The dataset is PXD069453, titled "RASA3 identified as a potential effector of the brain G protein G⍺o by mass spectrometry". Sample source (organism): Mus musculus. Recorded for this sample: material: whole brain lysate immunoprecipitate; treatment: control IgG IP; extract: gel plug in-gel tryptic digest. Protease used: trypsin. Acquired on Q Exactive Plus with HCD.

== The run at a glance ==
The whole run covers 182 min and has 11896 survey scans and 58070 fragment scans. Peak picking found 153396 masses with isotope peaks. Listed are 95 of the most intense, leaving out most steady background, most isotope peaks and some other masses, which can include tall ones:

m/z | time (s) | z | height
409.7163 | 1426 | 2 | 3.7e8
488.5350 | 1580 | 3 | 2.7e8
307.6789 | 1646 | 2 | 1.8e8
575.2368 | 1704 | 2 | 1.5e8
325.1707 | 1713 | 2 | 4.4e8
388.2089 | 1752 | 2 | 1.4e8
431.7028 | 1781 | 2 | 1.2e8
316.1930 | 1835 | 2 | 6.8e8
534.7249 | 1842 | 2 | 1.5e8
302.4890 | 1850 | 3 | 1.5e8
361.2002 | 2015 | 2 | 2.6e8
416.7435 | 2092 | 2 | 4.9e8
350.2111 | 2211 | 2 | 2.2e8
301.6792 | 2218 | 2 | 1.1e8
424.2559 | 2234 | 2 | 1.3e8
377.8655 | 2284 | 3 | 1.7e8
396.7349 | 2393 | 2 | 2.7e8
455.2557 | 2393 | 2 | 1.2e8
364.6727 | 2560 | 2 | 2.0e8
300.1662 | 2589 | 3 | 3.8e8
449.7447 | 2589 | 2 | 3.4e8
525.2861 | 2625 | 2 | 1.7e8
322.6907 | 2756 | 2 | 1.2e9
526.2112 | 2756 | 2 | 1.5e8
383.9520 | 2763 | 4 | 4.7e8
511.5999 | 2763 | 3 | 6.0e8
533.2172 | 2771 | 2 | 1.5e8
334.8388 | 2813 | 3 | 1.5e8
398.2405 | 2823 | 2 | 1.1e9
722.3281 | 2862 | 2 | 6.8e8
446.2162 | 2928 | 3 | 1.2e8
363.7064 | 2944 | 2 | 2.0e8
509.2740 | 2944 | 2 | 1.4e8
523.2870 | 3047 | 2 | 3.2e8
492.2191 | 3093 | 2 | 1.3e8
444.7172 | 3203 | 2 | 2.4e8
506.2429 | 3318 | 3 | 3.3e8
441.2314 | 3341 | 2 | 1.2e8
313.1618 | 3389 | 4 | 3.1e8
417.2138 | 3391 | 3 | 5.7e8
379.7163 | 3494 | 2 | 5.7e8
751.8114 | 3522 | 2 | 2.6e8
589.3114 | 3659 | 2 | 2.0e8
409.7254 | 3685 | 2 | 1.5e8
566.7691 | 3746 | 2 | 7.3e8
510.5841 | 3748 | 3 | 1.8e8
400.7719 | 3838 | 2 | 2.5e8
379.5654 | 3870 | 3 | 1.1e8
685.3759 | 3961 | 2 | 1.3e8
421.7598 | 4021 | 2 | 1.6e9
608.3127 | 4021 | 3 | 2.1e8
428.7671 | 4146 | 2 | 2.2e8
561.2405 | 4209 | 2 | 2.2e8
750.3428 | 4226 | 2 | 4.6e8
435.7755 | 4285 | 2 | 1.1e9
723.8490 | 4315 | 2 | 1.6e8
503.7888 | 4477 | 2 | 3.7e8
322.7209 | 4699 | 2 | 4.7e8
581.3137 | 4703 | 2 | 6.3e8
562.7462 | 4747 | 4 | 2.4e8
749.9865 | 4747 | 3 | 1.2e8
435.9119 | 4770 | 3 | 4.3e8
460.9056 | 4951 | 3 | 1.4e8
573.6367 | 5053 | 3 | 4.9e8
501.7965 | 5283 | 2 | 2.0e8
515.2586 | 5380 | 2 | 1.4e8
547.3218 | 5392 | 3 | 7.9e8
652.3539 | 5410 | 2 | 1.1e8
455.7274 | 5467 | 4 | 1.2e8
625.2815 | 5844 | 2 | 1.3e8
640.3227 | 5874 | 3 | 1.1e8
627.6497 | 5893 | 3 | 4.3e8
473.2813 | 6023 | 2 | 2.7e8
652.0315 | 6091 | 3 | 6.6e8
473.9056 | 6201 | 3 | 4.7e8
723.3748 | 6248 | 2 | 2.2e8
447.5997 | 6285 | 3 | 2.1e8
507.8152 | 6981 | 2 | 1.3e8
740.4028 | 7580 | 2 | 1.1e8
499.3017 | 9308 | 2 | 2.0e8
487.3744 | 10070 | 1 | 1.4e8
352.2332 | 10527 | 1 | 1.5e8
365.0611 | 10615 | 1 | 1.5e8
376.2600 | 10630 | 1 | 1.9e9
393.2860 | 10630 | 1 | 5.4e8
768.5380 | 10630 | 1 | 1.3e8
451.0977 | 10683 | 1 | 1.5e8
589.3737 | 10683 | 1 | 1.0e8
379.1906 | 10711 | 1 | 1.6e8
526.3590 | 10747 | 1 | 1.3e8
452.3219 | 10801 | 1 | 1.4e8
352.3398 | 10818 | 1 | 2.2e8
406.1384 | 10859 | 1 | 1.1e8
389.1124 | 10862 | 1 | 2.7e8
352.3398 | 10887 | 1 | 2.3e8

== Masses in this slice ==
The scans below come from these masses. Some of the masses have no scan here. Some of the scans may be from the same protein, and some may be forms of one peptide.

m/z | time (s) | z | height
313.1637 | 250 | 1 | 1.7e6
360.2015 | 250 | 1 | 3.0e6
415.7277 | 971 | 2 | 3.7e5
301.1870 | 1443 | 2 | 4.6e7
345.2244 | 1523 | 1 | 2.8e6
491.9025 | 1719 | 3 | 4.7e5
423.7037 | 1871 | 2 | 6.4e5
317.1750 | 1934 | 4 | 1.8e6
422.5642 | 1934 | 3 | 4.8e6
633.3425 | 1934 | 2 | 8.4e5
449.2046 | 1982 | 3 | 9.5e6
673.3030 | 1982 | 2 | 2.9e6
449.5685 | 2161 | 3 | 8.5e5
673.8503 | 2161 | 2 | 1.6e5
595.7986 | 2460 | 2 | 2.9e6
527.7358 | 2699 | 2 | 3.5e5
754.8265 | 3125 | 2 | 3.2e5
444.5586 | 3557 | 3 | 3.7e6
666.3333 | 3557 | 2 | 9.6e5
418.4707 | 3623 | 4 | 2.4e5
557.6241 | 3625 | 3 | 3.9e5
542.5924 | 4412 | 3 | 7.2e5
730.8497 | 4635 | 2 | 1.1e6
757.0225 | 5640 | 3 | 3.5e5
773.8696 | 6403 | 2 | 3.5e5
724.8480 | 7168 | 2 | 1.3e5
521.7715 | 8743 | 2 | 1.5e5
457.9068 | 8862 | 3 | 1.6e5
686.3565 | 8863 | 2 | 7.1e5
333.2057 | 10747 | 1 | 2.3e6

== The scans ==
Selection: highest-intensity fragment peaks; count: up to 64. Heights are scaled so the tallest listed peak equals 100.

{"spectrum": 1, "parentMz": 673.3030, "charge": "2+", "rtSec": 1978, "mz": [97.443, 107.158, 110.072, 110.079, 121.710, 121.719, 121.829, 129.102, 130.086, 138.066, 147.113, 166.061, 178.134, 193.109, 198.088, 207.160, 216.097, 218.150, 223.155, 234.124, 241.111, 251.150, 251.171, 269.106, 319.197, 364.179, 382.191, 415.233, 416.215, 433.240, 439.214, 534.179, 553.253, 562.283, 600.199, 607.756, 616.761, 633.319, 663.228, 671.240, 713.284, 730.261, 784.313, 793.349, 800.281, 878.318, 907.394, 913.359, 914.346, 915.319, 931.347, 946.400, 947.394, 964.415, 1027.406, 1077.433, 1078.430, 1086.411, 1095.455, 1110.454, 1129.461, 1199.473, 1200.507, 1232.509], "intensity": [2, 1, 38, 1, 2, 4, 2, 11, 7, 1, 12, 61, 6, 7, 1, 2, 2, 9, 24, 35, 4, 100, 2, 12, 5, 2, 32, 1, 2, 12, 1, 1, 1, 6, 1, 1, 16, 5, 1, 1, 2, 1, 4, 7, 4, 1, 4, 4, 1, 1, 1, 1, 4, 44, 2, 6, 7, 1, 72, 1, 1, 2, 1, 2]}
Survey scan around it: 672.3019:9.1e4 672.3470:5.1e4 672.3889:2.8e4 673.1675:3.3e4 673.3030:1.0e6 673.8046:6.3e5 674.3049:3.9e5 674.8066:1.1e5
Annotated peaks:
| m/z | ion |
|---|---|
| 147.113 | y1 |
| 218.150 | y2 |
| 319.197 | y3 |
| 433.240 | y4 |
| 562.283 | y5 |
| 633.319 | y6 |
| 793.349 | y7 |
| 907.394 | y8 |
| 964.415 | y9 |
| 1095.455 | y10 |
| 1232.509 | y11 |
| 616.761 | y11++ |
| 251.150 | b2 |
| 382.191 | b3 |
| 439.214 | b4 |
| 553.253 | b5 |
| 713.284 | b6 |
| 784.313 | b7 |
| 913.359 | b8 |
| 1027.406 | b9 |
| 129.102 | y1-H2O |
| 130.086 | y1-NH3 |
| 415.233 | y4-H2O |
| 416.215 | y4-NH3 |
| 946.400 | y9-H2O |
| 947.394 | y9-NH3 |
| 1077.433 | y10-H2O |
| 1078.430 | y10-NH3 |
| 607.756 | y11-H2O++ |
| 364.179 | b3-H2O |
| 1110.454 | b10-H2O |
| 223.155 | a2 |
| 198.088 | internal NT-H2O |
| 216.097 | internal NT |
| 241.111 | internal HM-CO |
| 269.106 | internal HM |
| 110.072 | imm(H) |
First choice: IHMGNC(+57.02)AENTAK (99%)
From: Acetyl-CoA acetyltransferase, mitochondrial (Acat1, Q8QZT1)

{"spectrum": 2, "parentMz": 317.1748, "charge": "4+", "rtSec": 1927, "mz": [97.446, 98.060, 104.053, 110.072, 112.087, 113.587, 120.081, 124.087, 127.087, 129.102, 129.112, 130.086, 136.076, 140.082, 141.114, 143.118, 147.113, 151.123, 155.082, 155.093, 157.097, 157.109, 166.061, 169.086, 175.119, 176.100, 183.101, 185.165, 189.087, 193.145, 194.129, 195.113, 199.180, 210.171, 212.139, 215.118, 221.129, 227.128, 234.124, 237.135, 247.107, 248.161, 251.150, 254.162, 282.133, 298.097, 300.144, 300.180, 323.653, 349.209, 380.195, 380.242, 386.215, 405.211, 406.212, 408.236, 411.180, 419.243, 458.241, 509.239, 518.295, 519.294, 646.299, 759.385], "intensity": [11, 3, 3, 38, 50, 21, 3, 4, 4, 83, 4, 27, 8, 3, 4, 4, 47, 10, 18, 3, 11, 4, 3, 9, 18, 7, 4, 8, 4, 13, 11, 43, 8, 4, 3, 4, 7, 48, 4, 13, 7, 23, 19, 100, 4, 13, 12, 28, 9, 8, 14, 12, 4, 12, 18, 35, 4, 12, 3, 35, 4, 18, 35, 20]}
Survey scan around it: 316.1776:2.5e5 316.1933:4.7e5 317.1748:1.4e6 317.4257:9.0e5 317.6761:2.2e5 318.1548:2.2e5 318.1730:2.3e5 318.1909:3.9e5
Annotated peaks:
| m/z | ion |
|---|---|
| 147.113 | y1 |
| 248.161 | y2 |
| 349.209 | y3 |
| 509.239 | y4 |
| 646.299 | y5 |
| 323.653 | y5++ |
| 759.385 | y6 |
| 380.195 | y6++ |
| 458.241 | y8++ |
| 254.162 | b2 |
| 408.236 | b4 |
| 129.102 | y1-H2O |
| 130.086 | y1-NH3 |
| 237.135 | b2-NH3 |
| 129.112 | a1 |
| 380.242 | a4 |
| 127.087 | internal PG-CO |
| 155.082 | internal PG |
| 157.097 | internal GV |
| 195.113 | internal PP |
| 251.150 | internal LH |
| 298.097 | internal HC(+57.02) |
| 411.180 | internal LHC(+57.02) |
| 110.072 | imm(H) |
| 112.087 | imm(R-NH3) |
First choice: RPPGVLHC(+57.02)TTK (99%)
From: 2',3'-cyclic-nucleotide 3'-phosphodiesterase (Cnp, P16330)

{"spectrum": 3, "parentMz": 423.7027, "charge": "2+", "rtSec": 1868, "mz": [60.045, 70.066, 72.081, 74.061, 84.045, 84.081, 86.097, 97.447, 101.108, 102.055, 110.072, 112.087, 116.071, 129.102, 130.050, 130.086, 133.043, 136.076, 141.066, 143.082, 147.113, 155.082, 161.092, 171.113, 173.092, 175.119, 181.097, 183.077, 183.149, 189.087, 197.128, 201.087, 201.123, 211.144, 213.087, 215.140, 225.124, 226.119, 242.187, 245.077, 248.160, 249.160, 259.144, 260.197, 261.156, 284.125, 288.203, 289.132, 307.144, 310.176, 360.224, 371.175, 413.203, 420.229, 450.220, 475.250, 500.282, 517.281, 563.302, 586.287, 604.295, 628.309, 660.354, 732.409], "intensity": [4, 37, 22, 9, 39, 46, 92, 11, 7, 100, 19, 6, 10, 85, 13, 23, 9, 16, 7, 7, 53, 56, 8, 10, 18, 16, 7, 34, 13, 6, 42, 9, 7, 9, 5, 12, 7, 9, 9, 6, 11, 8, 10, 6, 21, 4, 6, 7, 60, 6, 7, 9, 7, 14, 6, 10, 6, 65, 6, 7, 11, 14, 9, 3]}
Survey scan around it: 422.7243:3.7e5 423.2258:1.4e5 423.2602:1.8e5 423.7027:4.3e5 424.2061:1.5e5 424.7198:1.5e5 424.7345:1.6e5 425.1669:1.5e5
Annotated peaks:
| m/z | ion |
|---|---|
| 147.113 | y1 |
| 307.144 | y2 |
| 420.229 | y3 |
| 517.281 | y4 |
| 259.144 | y4++ |
| 201.087 | b2 |
| 129.102 | y1-H2O |
| 130.086 | y1-NH3 |
| 289.132 | y2-H2O |
| 628.309 | y5-H2O |
| 183.077 | b2-H2O |
| 102.055 | a1 |
| 173.092 | a2 |
| 183.149 | internal PL-CO |
| 211.144 | internal PL |
| 371.175 | internal PLC(+57.02) |
| 70.066 | imm(P) |
| 84.045 | imm(E-H2O) |
| 84.081 | imm(K-NH3) |
| 86.097 | imm(L/I) |
| 101.108 | imm(K) |
| 133.043 | imm(C(cam)) |
First choice: EAEPLC(+57.02)K (80%); or other (20%)
From: Kinesin light chain 1 (Klc1, O88447) (or a close relative), if the peptide is right

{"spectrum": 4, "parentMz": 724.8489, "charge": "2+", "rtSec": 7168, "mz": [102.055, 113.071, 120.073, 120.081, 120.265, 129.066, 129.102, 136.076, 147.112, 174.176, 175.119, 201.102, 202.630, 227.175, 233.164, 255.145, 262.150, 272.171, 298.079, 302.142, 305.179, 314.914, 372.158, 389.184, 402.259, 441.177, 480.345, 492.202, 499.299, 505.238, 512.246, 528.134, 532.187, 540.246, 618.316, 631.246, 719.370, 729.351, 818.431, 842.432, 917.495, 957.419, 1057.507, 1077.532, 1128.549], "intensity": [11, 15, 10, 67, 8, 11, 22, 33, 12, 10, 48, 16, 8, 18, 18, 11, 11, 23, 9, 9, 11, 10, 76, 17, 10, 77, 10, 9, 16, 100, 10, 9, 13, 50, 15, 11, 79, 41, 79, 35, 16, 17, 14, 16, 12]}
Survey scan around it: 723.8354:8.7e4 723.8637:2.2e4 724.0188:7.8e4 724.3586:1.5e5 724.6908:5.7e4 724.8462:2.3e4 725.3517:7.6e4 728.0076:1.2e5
Annotated peaks:
| m/z | ion |
|---|---|
| 175.119 | y1 |
| 262.150 | y2 |
| 505.238 | y5 |
| 618.316 | y6 |
| 719.370 | y7 |
| 818.431 | y8 |
| 917.495 | y9 |
| 1077.532 | y10 |
| 372.158 | b3 |
| 532.187 | b4 |
| 631.246 | b5 |
| 102.055 | imm(E) |
First choice: (-17.03)-QLM(+15.99)C(+57.02)VVTLGGESR (99%)
From: Intercellular adhesion molecule 5 (Icam5, Q60625)

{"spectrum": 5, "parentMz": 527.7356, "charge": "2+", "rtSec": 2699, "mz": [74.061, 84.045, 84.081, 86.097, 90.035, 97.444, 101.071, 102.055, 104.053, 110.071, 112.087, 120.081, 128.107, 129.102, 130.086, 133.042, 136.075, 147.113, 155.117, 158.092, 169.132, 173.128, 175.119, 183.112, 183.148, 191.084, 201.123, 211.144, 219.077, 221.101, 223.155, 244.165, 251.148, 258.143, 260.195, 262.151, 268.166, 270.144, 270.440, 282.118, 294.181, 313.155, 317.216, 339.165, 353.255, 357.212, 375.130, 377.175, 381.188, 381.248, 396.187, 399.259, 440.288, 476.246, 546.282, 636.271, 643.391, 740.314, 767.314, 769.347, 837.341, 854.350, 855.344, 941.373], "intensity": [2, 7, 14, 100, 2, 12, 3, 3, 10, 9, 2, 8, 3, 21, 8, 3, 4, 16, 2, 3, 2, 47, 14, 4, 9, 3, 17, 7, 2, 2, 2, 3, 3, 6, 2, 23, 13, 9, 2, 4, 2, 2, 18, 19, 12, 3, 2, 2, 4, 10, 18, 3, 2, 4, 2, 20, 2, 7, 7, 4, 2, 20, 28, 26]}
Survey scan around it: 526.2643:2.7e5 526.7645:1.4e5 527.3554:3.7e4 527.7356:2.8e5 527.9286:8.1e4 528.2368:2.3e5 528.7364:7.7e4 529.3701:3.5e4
Annotated peaks:
| m/z | ion |
|---|---|
| 175.119 | y1 |
| 262.151 | y2 |
| 377.175 | y3 |
| 476.246 | y4 |
| 636.271 | y5 |
| 767.314 | y6 |
| 854.350 | y7 |
| 941.373 | y8 |
| 201.123 | b2 |
| 158.092 | y1-NH3 |
| 183.112 | b2-H2O |
| 270.144 | b3-H2O |
| 173.128 | a2 |
| 191.084 | internal SM-CO |
| 219.077 | internal SM |
| 375.130 | internal C(+57.02)VD |
| 86.097 | imm(L/I) |
| 104.053 | imm(M) |
| 112.087 | imm(R-NH3) |
| 133.042 | imm(C(cam)) |
First choice: ISSMC(+57.02)VDSR (99%)
From: VPS35 endosomal protein-sorting factor-like (Vps35l, Q8BWQ6)

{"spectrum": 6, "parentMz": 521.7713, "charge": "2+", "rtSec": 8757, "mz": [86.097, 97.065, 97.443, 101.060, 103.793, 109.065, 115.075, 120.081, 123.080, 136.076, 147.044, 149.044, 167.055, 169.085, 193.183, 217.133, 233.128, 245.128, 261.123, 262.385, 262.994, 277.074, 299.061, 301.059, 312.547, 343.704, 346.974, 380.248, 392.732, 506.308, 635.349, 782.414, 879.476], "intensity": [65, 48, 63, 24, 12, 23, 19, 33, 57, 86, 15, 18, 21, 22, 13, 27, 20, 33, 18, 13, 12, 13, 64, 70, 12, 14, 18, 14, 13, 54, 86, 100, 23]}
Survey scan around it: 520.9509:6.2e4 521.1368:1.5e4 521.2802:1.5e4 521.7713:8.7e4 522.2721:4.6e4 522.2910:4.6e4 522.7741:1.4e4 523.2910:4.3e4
Annotated peaks:
| m/z | ion |
|---|---|
| 506.308 | y4 |
| 635.349 | y5 |
| 782.414 | y6 |
| 879.476 | y7 |
| 261.123 | b2 |
| 233.128 | a2 |
| 217.133 | internal PF-CO |
| 245.128 | internal PF |
| 86.097 | imm(L/I) |
| 120.081 | imm(F) |
| 136.076 | imm(Y) |
First choice: YPFEALFR (99%)
From: Vacuolar protein sorting-associated protein 52 homolog (Vps52, Q8C754)

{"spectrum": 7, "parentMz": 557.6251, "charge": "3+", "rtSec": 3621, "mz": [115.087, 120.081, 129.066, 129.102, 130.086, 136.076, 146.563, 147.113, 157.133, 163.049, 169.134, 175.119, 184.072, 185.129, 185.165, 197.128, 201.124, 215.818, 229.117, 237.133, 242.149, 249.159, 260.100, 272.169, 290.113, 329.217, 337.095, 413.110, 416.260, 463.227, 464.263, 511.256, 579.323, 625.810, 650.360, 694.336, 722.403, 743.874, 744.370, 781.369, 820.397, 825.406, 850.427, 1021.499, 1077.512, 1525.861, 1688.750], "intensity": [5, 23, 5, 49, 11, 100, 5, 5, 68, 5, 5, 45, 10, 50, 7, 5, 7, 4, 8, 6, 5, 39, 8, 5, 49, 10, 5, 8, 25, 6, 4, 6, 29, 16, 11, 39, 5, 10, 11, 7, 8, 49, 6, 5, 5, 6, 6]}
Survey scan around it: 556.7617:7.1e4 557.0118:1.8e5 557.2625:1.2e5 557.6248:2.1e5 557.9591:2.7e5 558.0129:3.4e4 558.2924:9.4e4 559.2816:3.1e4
Annotated peaks:
| m/z | ion |
|---|---|
| 175.119 | y1 |
| 416.260 | y4 |
| 579.323 | y5 |
| 650.360 | y6 |
| 850.427 | y8 |
| 625.810 | y11++ |
| 694.336 | y12++ |
| 463.227 | y12+++ |
| 743.874 | y13++ |
| 185.129 | b2 |
| 1021.499 | b9 |
| 511.256 | b9++ |
| 157.133 | a2 |
| 129.066 | internal GA |
| 237.133 | internal VH |
| 242.149 | internal GAL |
| 136.076 | imm(Y) |
| 744.370 | y13++ iso1 |
First choice: ALVHERDEAAYGALR (99%)
From: Proteasome activator complex subunit 2 (Psme2, P97372)

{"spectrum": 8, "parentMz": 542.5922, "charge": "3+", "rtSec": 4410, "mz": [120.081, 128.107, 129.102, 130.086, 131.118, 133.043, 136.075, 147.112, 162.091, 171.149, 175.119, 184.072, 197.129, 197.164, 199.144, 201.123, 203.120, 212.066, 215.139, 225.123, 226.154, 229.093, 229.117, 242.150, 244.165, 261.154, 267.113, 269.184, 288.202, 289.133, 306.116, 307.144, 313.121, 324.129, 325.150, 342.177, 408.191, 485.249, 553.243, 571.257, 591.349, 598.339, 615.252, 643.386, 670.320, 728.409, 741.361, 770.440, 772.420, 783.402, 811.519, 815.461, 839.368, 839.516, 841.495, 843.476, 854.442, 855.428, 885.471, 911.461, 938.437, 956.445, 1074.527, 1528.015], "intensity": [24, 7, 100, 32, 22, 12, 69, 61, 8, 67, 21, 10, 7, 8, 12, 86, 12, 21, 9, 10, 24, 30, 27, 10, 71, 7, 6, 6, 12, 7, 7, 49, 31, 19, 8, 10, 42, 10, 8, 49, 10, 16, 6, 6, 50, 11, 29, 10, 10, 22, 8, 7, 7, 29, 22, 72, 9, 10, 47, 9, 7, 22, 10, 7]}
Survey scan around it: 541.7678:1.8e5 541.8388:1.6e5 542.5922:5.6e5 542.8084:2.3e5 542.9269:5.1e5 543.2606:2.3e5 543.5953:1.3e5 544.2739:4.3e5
Annotated peaks:
| m/z | ion |
|---|---|
| 147.112 | y1 |
| 307.144 | y2 |
| 408.191 | y3 |
| 571.257 | y4 |
| 670.320 | y5 |
| 783.402 | y6 |
| 911.461 | y7 |
| 1074.527 | y8 |
| 229.117 | b2 |
| 956.445 | b8 |
| 129.102 | y1-H2O |
| 130.086 | y1-NH3 |
| 289.133 | y2-H2O |
| 553.243 | y4-H2O |
| 938.437 | b8-H2O |
| 201.123 | a2 |
| 324.129 | internal ADH |
| 133.043 | imm(C(cam)) |
| 136.075 | imm(Y) |
First choice: VEADHYQLVYTC(+57.02)K (99%)
From: DNL-type zinc finger protein (Dnlz, Q9D113)

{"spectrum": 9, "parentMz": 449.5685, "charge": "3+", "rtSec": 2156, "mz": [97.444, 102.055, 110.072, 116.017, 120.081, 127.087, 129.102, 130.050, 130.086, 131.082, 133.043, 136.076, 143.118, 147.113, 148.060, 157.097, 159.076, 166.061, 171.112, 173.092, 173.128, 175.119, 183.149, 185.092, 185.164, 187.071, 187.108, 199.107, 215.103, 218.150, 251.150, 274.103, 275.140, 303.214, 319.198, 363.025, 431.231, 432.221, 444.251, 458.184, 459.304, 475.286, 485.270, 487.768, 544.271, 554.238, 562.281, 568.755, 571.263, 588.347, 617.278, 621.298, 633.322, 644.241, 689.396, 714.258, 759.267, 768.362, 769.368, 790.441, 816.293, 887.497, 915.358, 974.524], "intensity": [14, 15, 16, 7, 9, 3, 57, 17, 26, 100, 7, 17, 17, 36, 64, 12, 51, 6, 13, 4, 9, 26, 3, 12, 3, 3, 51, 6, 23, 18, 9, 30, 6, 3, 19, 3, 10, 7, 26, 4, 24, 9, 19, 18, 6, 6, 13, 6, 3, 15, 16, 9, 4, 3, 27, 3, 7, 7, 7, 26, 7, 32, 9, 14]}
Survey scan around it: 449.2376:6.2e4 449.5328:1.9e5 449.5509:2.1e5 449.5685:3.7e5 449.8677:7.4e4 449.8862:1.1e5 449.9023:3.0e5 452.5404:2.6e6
Annotated peaks:
| m/z | ion |
|---|---|
| 175.119 | y1 |
| 303.214 | y2 |
| 459.304 | y4 |
| 588.347 | y5 |
| 689.396 | y6 |
| 790.441 | y7 |
| 887.497 | y8 |
| 444.251 | y8++ |
| 974.524 | y9 |
| 487.768 | y9++ |
| 159.076 | b2 |
| 274.103 | b3 |
| 131.082 | a2 |
| 102.055 | imm(E) |
First choice: SADVSPTTEGVKR (99%)
From: Tripartite motif-containing protein 2 (Trim2, Q9ESN6)

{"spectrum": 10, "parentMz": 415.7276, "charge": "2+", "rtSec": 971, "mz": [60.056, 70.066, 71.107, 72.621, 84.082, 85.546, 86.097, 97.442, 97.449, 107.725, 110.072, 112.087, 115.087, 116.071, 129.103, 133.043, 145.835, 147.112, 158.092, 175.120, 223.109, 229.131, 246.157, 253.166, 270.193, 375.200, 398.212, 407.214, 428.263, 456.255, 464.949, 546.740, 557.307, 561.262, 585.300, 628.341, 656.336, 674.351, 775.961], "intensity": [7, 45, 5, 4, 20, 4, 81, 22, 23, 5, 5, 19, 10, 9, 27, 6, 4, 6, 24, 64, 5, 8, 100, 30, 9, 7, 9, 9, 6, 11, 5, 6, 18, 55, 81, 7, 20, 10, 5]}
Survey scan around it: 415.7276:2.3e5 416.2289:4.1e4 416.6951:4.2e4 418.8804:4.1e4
Annotated peaks:
| m/z | ion |
|---|---|
| 175.120 | y1 |
| 246.157 | y2 |
| 375.200 | y3 |
| 561.262 | y5 |
| 270.193 | b2 |
| 456.255 | b4 |
| 585.300 | b5 |
| 656.336 | b6 |
| 158.092 | y1-NH3 |
| 229.131 | y2-NH3 |
| 253.166 | b2-NH3 |
| 428.263 | a4 |
| 557.307 | a5 |
| 628.341 | a6 |
| 407.214 | p-NH3++ |
| 86.097 | imm(L/I) |
| 112.087 | imm(R-NH3) |
First choice: LRGEEAR (95%)
From: Vacuolar protein sorting-associated protein 52 homolog (Vps52, Q8C754) (or a close relative)

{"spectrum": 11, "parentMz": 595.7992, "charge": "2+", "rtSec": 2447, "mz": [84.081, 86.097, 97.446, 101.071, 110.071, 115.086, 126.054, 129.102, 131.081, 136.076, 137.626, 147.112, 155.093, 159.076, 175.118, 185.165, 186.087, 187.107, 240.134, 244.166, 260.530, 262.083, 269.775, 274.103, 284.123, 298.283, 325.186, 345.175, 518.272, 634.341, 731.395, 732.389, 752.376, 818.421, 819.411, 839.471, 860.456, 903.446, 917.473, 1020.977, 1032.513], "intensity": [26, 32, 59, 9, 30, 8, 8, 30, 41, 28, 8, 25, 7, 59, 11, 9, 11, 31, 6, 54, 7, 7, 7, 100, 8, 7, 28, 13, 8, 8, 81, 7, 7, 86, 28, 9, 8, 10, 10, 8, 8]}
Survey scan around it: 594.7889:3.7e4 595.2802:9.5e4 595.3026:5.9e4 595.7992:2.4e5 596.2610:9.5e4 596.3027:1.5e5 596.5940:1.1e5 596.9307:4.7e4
Compared with scan 9, this peptide measures about 156.10 Da lighter. Recurring here: that scan's b2 and b3. Moved by the same mass: that scan's y2 to 147.112 (y1 here), y7 to 634.341 (y6 here), y8 to 731.395 (y7 here), y9 to 818.421 (y8 here).
Annotated peaks:
| m/z | ion |
|---|---|
| 147.112 | y1 |
| 634.341 | y6 |
| 731.395 | y7 |
| 818.421 | y8 |
| 1032.513 | y10 |
| 159.076 | b2 |
| 274.103 | b3 |
| 129.102 | y1-H2O |
| 131.081 | a2 |
| 187.107 | internal VS |
| 84.081 | imm(K-NH3) |
First choice: SADVSPTTEGVK (99%)
From: Tripartite motif-containing protein 2 (Trim2, Q9ESN6)

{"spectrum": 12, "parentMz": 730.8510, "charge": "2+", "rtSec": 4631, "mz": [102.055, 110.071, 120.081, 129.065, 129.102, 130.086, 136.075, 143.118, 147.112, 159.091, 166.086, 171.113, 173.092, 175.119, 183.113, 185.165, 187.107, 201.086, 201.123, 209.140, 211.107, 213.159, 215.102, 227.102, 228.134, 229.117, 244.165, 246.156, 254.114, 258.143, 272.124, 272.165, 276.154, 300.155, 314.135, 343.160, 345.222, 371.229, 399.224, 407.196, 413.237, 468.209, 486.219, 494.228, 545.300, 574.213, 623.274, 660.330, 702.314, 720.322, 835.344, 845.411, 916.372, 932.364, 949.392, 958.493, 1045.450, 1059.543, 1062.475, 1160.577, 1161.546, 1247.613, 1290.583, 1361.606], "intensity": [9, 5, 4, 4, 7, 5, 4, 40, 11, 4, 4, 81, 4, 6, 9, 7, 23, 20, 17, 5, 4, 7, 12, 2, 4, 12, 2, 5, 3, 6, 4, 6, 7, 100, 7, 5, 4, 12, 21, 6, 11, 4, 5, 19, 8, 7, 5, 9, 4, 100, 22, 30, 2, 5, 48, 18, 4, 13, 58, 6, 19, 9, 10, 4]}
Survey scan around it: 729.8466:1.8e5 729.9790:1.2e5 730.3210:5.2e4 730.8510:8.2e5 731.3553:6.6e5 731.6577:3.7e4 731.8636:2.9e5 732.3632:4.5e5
Annotated peaks:
| m/z | ion |
|---|---|
| 147.112 | y1 |
| 276.154 | y2 |
| 407.196 | y3 |
| 494.228 | y4 |
| 623.274 | y5 |
| 720.322 | y6 |
| 835.344 | y7 |
| 949.392 | y8 |
| 1062.475 | y9 |
| 1161.546 | y10 |
| 1290.583 | y11 |
| 1361.606 | y12 |
| 171.113 | b2 |
| 300.155 | b3 |
| 399.224 | b4 |
| 129.102 | y1-H2O |
| 130.086 | y1-NH3 |
| 258.143 | y2-H2O |
| 702.314 | y6-H2O |
| 932.364 | y8-NH3 |
| 1045.450 | y9-NH3 |
| 143.118 | a2 |
| 272.165 | a3 |
| 371.229 | a4 |
| 173.092 | internal AE-CO |
| 185.165 | internal VL-CO |
| 201.086 | internal AE |
| 201.123 | internal EV-CO |
| 211.107 | internal EV-H2O |
| 213.159 | internal VL |
| 227.102 | internal PE |
| 228.134 | internal LN |
| 229.117 | internal EV |
| 314.135 | internal PES |
| 343.160 | internal LND |
| 413.237 | internal AEVL |
| 574.213 | internal PESME |
| 102.055 | imm(E) |
First choice: VAEVLNDPESMEK (99%)
From: Kinesin light chain 1 (Klc1, O88447)

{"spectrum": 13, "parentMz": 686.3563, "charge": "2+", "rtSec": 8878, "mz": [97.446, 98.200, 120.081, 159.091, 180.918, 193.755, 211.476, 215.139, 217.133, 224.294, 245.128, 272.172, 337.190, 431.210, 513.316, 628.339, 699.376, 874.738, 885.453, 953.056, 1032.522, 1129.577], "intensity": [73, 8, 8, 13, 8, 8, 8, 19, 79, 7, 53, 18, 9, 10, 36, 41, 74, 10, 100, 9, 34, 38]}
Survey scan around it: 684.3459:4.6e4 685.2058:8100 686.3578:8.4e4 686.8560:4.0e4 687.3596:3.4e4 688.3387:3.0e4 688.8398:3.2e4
Annotated peaks:
| m/z | ion |
|---|---|
| 272.172 | y2 |
| 513.316 | y4 |
| 628.339 | y5 |
| 699.376 | y6 |
| 885.453 | y7 |
| 1032.522 | y8 |
| 1129.577 | y9 |
| 215.139 | a2 |
| 217.133 | internal PF-CO |
| 245.128 | internal PF |
| 431.210 | internal PFW |
| 120.081 | imm(F) |
| 159.091 | imm(W) |
First choice: LEPFWADLQPR (99%)
From: Intercellular adhesion molecule 5 (Icam5, Q60625)

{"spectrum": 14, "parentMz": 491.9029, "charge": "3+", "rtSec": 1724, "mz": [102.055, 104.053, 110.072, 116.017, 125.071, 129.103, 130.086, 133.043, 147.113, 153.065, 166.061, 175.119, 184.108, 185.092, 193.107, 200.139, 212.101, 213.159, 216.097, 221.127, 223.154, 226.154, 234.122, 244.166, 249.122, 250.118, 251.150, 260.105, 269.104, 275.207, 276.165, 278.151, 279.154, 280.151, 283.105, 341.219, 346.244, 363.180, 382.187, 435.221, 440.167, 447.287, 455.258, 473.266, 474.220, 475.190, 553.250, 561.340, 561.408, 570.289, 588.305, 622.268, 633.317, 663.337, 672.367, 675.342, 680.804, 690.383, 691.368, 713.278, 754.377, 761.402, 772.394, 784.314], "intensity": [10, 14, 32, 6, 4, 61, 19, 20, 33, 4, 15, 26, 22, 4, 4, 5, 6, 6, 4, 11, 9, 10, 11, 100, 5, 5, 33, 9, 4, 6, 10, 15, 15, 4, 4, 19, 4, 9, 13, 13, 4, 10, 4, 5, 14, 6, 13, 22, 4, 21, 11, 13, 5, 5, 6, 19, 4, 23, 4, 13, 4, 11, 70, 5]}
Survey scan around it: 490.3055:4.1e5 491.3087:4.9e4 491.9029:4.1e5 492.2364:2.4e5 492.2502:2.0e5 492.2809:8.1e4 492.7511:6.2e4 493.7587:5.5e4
Relative to scan 1, this peptide measures about 128.10 Da heavier. Shared peaks include that scan's b2, b3, b5, b6, b7 and y1. Shifted by that mass: scan 1's y2 to 346.244 (y3 here), y3 to 447.287 (y4 here), y4 to 561.340 (y5 here), y5 to 690.383 (y6 here), y6 to 761.402 (y7 here).
Annotated peaks:
| m/z | ion |
|---|---|
| 147.113 | y1 |
| 275.207 | y2 |
| 346.244 | y3 |
| 447.287 | y4 |
| 561.340 | y5 |
| 690.383 | y6 |
| 761.402 | y7 |
| 680.804 | y12++ |
| 251.150 | b2 |
| 382.187 | b3 |
| 553.250 | b5 |
| 713.278 | b6 |
| 784.314 | b7 |
| 129.103 | y1-H2O |
| 130.086 | y1-NH3 |
| 672.367 | y6-H2O |
| 223.154 | a2 |
| 440.167 | internal HMGN |
| 102.055 | imm(E) |
| 104.053 | imm(M) |
| 110.072 | imm(H) |
| 133.043 | imm(C(cam)) |
First choice: IHMGNC(+57.02)AENTAKK (99%)
From: Acetyl-CoA acetyltransferase, mitochondrial (Acat1, Q8QZT1)

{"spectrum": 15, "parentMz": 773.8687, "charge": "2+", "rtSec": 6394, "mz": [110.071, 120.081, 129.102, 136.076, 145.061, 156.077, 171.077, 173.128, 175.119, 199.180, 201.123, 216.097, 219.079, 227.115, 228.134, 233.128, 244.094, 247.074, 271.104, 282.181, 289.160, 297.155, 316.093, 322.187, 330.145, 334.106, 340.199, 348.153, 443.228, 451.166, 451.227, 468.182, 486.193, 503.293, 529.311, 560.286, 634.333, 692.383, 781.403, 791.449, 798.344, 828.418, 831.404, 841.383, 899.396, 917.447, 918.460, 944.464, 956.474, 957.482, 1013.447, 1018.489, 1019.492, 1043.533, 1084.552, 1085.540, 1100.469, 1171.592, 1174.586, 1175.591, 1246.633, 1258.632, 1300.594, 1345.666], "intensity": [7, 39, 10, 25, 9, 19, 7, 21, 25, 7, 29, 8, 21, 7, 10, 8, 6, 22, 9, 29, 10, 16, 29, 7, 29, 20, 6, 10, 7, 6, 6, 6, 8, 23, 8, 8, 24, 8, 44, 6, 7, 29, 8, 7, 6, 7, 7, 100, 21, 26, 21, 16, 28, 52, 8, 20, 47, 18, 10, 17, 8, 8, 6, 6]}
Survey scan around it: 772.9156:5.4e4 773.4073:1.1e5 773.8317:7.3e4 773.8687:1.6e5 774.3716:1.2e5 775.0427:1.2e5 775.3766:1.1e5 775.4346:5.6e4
Annotated peaks:
| m/z | ion |
|---|---|
| 175.119 | y1 |
| 289.160 | y2 |
| 503.293 | y4 |
| 634.333 | y5 |
| 781.403 | y6 |
| 944.464 | y7 |
| 1043.533 | y8 |
| 1171.592 | y9 |
| 1258.632 | y10 |
| 1345.666 | y11 |
| 145.061 | b2 |
| 271.104 | b4-H2O |
| 486.193 | b6-H2O |
| 120.081 | imm(F) |
| 136.076 | imm(Y) |
First choice: SGGSSQVYFMTLNR (99%)
From: Misshapen-like kinase 1 (Mink1, Q9JM52)

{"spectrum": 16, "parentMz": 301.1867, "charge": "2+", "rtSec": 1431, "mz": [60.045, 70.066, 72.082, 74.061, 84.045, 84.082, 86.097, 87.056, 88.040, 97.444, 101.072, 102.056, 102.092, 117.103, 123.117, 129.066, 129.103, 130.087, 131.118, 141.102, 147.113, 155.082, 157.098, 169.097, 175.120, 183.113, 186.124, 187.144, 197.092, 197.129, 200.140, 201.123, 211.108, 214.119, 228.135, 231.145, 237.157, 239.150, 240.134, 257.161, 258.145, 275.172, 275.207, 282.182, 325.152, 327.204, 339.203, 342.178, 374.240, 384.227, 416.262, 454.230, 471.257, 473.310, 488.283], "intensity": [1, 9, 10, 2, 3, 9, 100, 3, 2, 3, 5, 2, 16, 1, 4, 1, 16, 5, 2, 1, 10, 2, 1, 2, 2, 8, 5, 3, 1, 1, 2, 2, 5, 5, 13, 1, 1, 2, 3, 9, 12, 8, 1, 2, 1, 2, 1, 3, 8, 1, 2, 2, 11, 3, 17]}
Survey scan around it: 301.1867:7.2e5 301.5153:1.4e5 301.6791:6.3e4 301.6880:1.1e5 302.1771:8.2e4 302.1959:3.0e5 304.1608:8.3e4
Annotated peaks: no ion series assigned
First choice: not identified

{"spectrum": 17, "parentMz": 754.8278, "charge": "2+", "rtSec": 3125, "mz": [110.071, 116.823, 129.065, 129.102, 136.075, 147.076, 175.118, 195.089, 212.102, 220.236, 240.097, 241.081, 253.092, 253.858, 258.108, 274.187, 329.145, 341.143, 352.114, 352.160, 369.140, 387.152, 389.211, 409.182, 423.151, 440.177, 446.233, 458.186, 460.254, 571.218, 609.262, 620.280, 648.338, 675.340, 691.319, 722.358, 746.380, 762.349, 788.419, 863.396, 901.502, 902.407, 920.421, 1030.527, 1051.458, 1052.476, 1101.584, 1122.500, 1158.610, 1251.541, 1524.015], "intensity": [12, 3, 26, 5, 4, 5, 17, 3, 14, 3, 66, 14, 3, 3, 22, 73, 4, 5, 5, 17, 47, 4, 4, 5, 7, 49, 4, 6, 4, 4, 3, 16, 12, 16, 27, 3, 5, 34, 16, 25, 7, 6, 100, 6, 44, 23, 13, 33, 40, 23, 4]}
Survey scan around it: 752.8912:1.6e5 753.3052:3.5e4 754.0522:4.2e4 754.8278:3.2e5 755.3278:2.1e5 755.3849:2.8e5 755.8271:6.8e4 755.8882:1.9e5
Annotated peaks:
| m/z | ion |
|---|---|
| 175.118 | y1 |
| 274.187 | y2 |
| 389.211 | y3 |
| 460.254 | y4 |
| 620.280 | y5 |
| 691.319 | y6 |
| 762.349 | y7 |
| 863.396 | y8 |
| 920.421 | y9 |
| 1051.458 | y10 |
| 1122.500 | y11 |
| 1251.541 | y12 |
| 258.108 | b2 |
| 387.152 | b3 |
| 458.186 | b4 |
| 902.407 | y9-H2O |
| 240.097 | b2-H2O |
| 241.081 | b2-NH3 |
| 369.140 | b3-H2O |
| 440.177 | b4-H2O |
| 571.218 | b5-H2O |
| 329.145 | internal QEA |
First choice: EQEAMGTAAC(+57.02)ADVR (99%)
From: Vacuolar protein sorting-associated protein 52 homolog (Vps52, Q8C754)
Probably co-isolated: VDHGAEIITQSPSR, 2+, precursor 755.39. Ions: b3 352.160, b4 409.182, y4 446.233, b6 609.262, y6 675.340, y7 788.419, y8 901.502, y10 1101.584, y11 1158.610

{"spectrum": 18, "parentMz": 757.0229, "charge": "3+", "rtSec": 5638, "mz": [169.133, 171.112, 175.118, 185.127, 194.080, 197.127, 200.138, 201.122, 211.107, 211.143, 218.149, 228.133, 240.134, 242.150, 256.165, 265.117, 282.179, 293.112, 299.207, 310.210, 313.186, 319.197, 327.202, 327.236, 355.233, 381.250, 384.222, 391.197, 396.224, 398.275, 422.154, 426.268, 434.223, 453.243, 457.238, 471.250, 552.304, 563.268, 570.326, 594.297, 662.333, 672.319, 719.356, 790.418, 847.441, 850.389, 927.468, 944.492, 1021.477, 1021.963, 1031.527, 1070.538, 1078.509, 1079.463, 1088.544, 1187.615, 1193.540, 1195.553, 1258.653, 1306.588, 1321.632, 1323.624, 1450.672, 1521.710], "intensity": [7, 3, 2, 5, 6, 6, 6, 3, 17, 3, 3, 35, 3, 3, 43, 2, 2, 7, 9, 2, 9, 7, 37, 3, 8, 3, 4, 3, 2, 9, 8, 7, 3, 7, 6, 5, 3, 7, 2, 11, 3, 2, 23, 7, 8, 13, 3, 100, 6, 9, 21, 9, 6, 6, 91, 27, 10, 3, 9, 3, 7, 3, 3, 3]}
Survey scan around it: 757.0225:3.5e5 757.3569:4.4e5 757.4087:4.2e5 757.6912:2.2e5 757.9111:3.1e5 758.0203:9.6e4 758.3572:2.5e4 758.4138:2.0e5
Annotated peaks:
| m/z | ion |
|---|---|
| 218.149 | y2 |
| 319.197 | y3 |
| 434.223 | y4 |
| 563.268 | y5 |
| 662.333 | y6 |
| 719.356 | y7 |
| 850.389 | y8 |
| 1078.509 | y10 |
| 1193.540 | y11 |
| 1321.632 | y12 |
| 1450.672 | y13 |
| 1521.710 | y14 |
| 1021.477 | y18++ |
| 228.133 | b2 |
| 391.197 | b3 |
| 1306.588 | b11 |
| 201.122 | y2-NH3 |
| 211.107 | b2-NH3 |
| 200.138 | a2 |
| 422.154 | internal YEE |
First choice: VQYEEVAEKDDLMGVEDTAK (99%)
From: Vacuolar protein sorting-associated protein 52 homolog (Vps52, Q8C754)

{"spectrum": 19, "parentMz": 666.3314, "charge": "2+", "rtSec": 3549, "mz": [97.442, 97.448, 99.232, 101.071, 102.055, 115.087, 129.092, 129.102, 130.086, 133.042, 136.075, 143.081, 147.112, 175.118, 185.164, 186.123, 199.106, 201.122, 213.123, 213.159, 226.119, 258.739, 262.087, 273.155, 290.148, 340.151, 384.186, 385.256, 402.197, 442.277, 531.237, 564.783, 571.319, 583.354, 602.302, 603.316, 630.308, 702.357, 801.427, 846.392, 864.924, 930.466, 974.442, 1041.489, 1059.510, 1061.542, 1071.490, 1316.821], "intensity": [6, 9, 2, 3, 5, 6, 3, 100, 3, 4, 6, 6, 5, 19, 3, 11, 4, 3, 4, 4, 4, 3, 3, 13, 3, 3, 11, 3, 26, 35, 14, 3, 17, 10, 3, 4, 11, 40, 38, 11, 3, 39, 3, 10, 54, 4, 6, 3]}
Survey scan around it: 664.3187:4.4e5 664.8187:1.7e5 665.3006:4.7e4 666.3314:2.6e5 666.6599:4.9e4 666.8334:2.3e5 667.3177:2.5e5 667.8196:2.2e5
Annotated peaks:
| m/z | ion |
|---|---|
| 175.118 | y1 |
| 385.256 | y3 |
| 442.277 | y4 |
| 571.319 | y5 |
| 702.357 | y6 |
| 801.427 | y7 |
| 930.466 | y8 |
| 1059.510 | y9 |
| 273.155 | b3 |
| 402.197 | b4 |
| 531.237 | b5 |
| 630.308 | b6 |
| 384.186 | b4-H2O |
| 186.123 | internal GK |
| 102.055 | imm(E) |
First choice: SGKEEVMEGPLR (90%)
From: Intercellular adhesion molecule 5 (Icam5, Q60625)

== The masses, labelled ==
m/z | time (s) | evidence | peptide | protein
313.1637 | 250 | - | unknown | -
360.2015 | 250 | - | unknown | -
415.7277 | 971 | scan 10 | LRGEEAR | Vps52 (or a close relative)
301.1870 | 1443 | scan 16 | unknown | -
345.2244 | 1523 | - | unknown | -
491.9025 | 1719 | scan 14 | IHMGNC(+57.02)AENTAKK | Acat1
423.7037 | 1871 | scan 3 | EAEPLC(+57.02)K (uncertain) | Klc1 (or a close relative), if the peptide is right
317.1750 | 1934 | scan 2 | RPPGVLHC(+57.02)TTK | Cnp
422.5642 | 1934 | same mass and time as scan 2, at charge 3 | RPPGVLHC(+57.02)TTK | Cnp
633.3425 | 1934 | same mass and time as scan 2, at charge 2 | RPPGVLHC(+57.02)TTK | Cnp
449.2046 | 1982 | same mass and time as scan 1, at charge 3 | IHMGNC(+57.02)AENTAK | Acat1
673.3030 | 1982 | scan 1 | IHMGNC(+57.02)AENTAK | Acat1
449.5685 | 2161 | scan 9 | SADVSPTTEGVKR | Trim2
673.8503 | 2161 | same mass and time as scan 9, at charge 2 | SADVSPTTEGVKR | Trim2
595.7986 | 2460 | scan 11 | SADVSPTTEGVK | Trim2
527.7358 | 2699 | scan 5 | ISSMC(+57.02)VDSR | Vps35l
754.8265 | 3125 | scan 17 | EQEAMGTAAC(+57.02)ADVR | Vps52
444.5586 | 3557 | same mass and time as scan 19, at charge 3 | SGKEEVMEGPLR | Icam5
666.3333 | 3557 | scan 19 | SGKEEVMEGPLR | Icam5
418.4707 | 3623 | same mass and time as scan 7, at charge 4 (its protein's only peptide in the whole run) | ALVHERDEAAYGALR | Psme2 (rests on one peptide)
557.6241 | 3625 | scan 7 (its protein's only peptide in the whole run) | ALVHERDEAAYGALR | Psme2 (rests on one peptide)
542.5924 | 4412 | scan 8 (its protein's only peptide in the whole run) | VEADHYQLVYTC(+57.02)K | Dnlz (rests on one peptide)
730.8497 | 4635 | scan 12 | VAEVLNDPESMEK | Klc1
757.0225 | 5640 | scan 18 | VQYEEVAEKDDLMGVEDTAK | Vps52
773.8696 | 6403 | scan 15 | SGGSSQVYFMTLNR | Mink1
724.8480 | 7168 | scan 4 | (-17.03)-QLM(+15.99)C(+57.02)VVTLGGESR | Icam5
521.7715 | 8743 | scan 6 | YPFEALFR | Vps52
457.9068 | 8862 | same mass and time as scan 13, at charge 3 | LEPFWADLQPR | Icam5
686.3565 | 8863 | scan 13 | LEPFWADLQPR | Icam5
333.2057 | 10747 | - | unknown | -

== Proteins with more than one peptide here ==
- Scans 1 and 14: 2 peptides of Acetyl-CoA acetyltransferase, mitochondrial (Acat1, Q8QZT1). These scans cover residues 188-200 of its 424 residues.
- Scans 4, 13 and 19: 3 peptides of Intercellular adhesion molecule 5 (Icam5, Q60625). These scans cover residues 31-41, 299-311 and 529-540 of its 917 residues.
- Scans 6, 10, 17 and 18: 4 peptides of Vacuolar protein sorting-associated protein 52 homolog (Vps52, Q8C754). These scans cover residues 211-224, 310-329, 376-383 and 631-637 of its 723 residues. 1 of the peptides could also come from a close relative.
- Scans 9 and 11: 2 peptides of Tripartite motif-containing protein 2 (Trim2, Q9ESN6). These scans cover residues 424-436 of its 744 residues.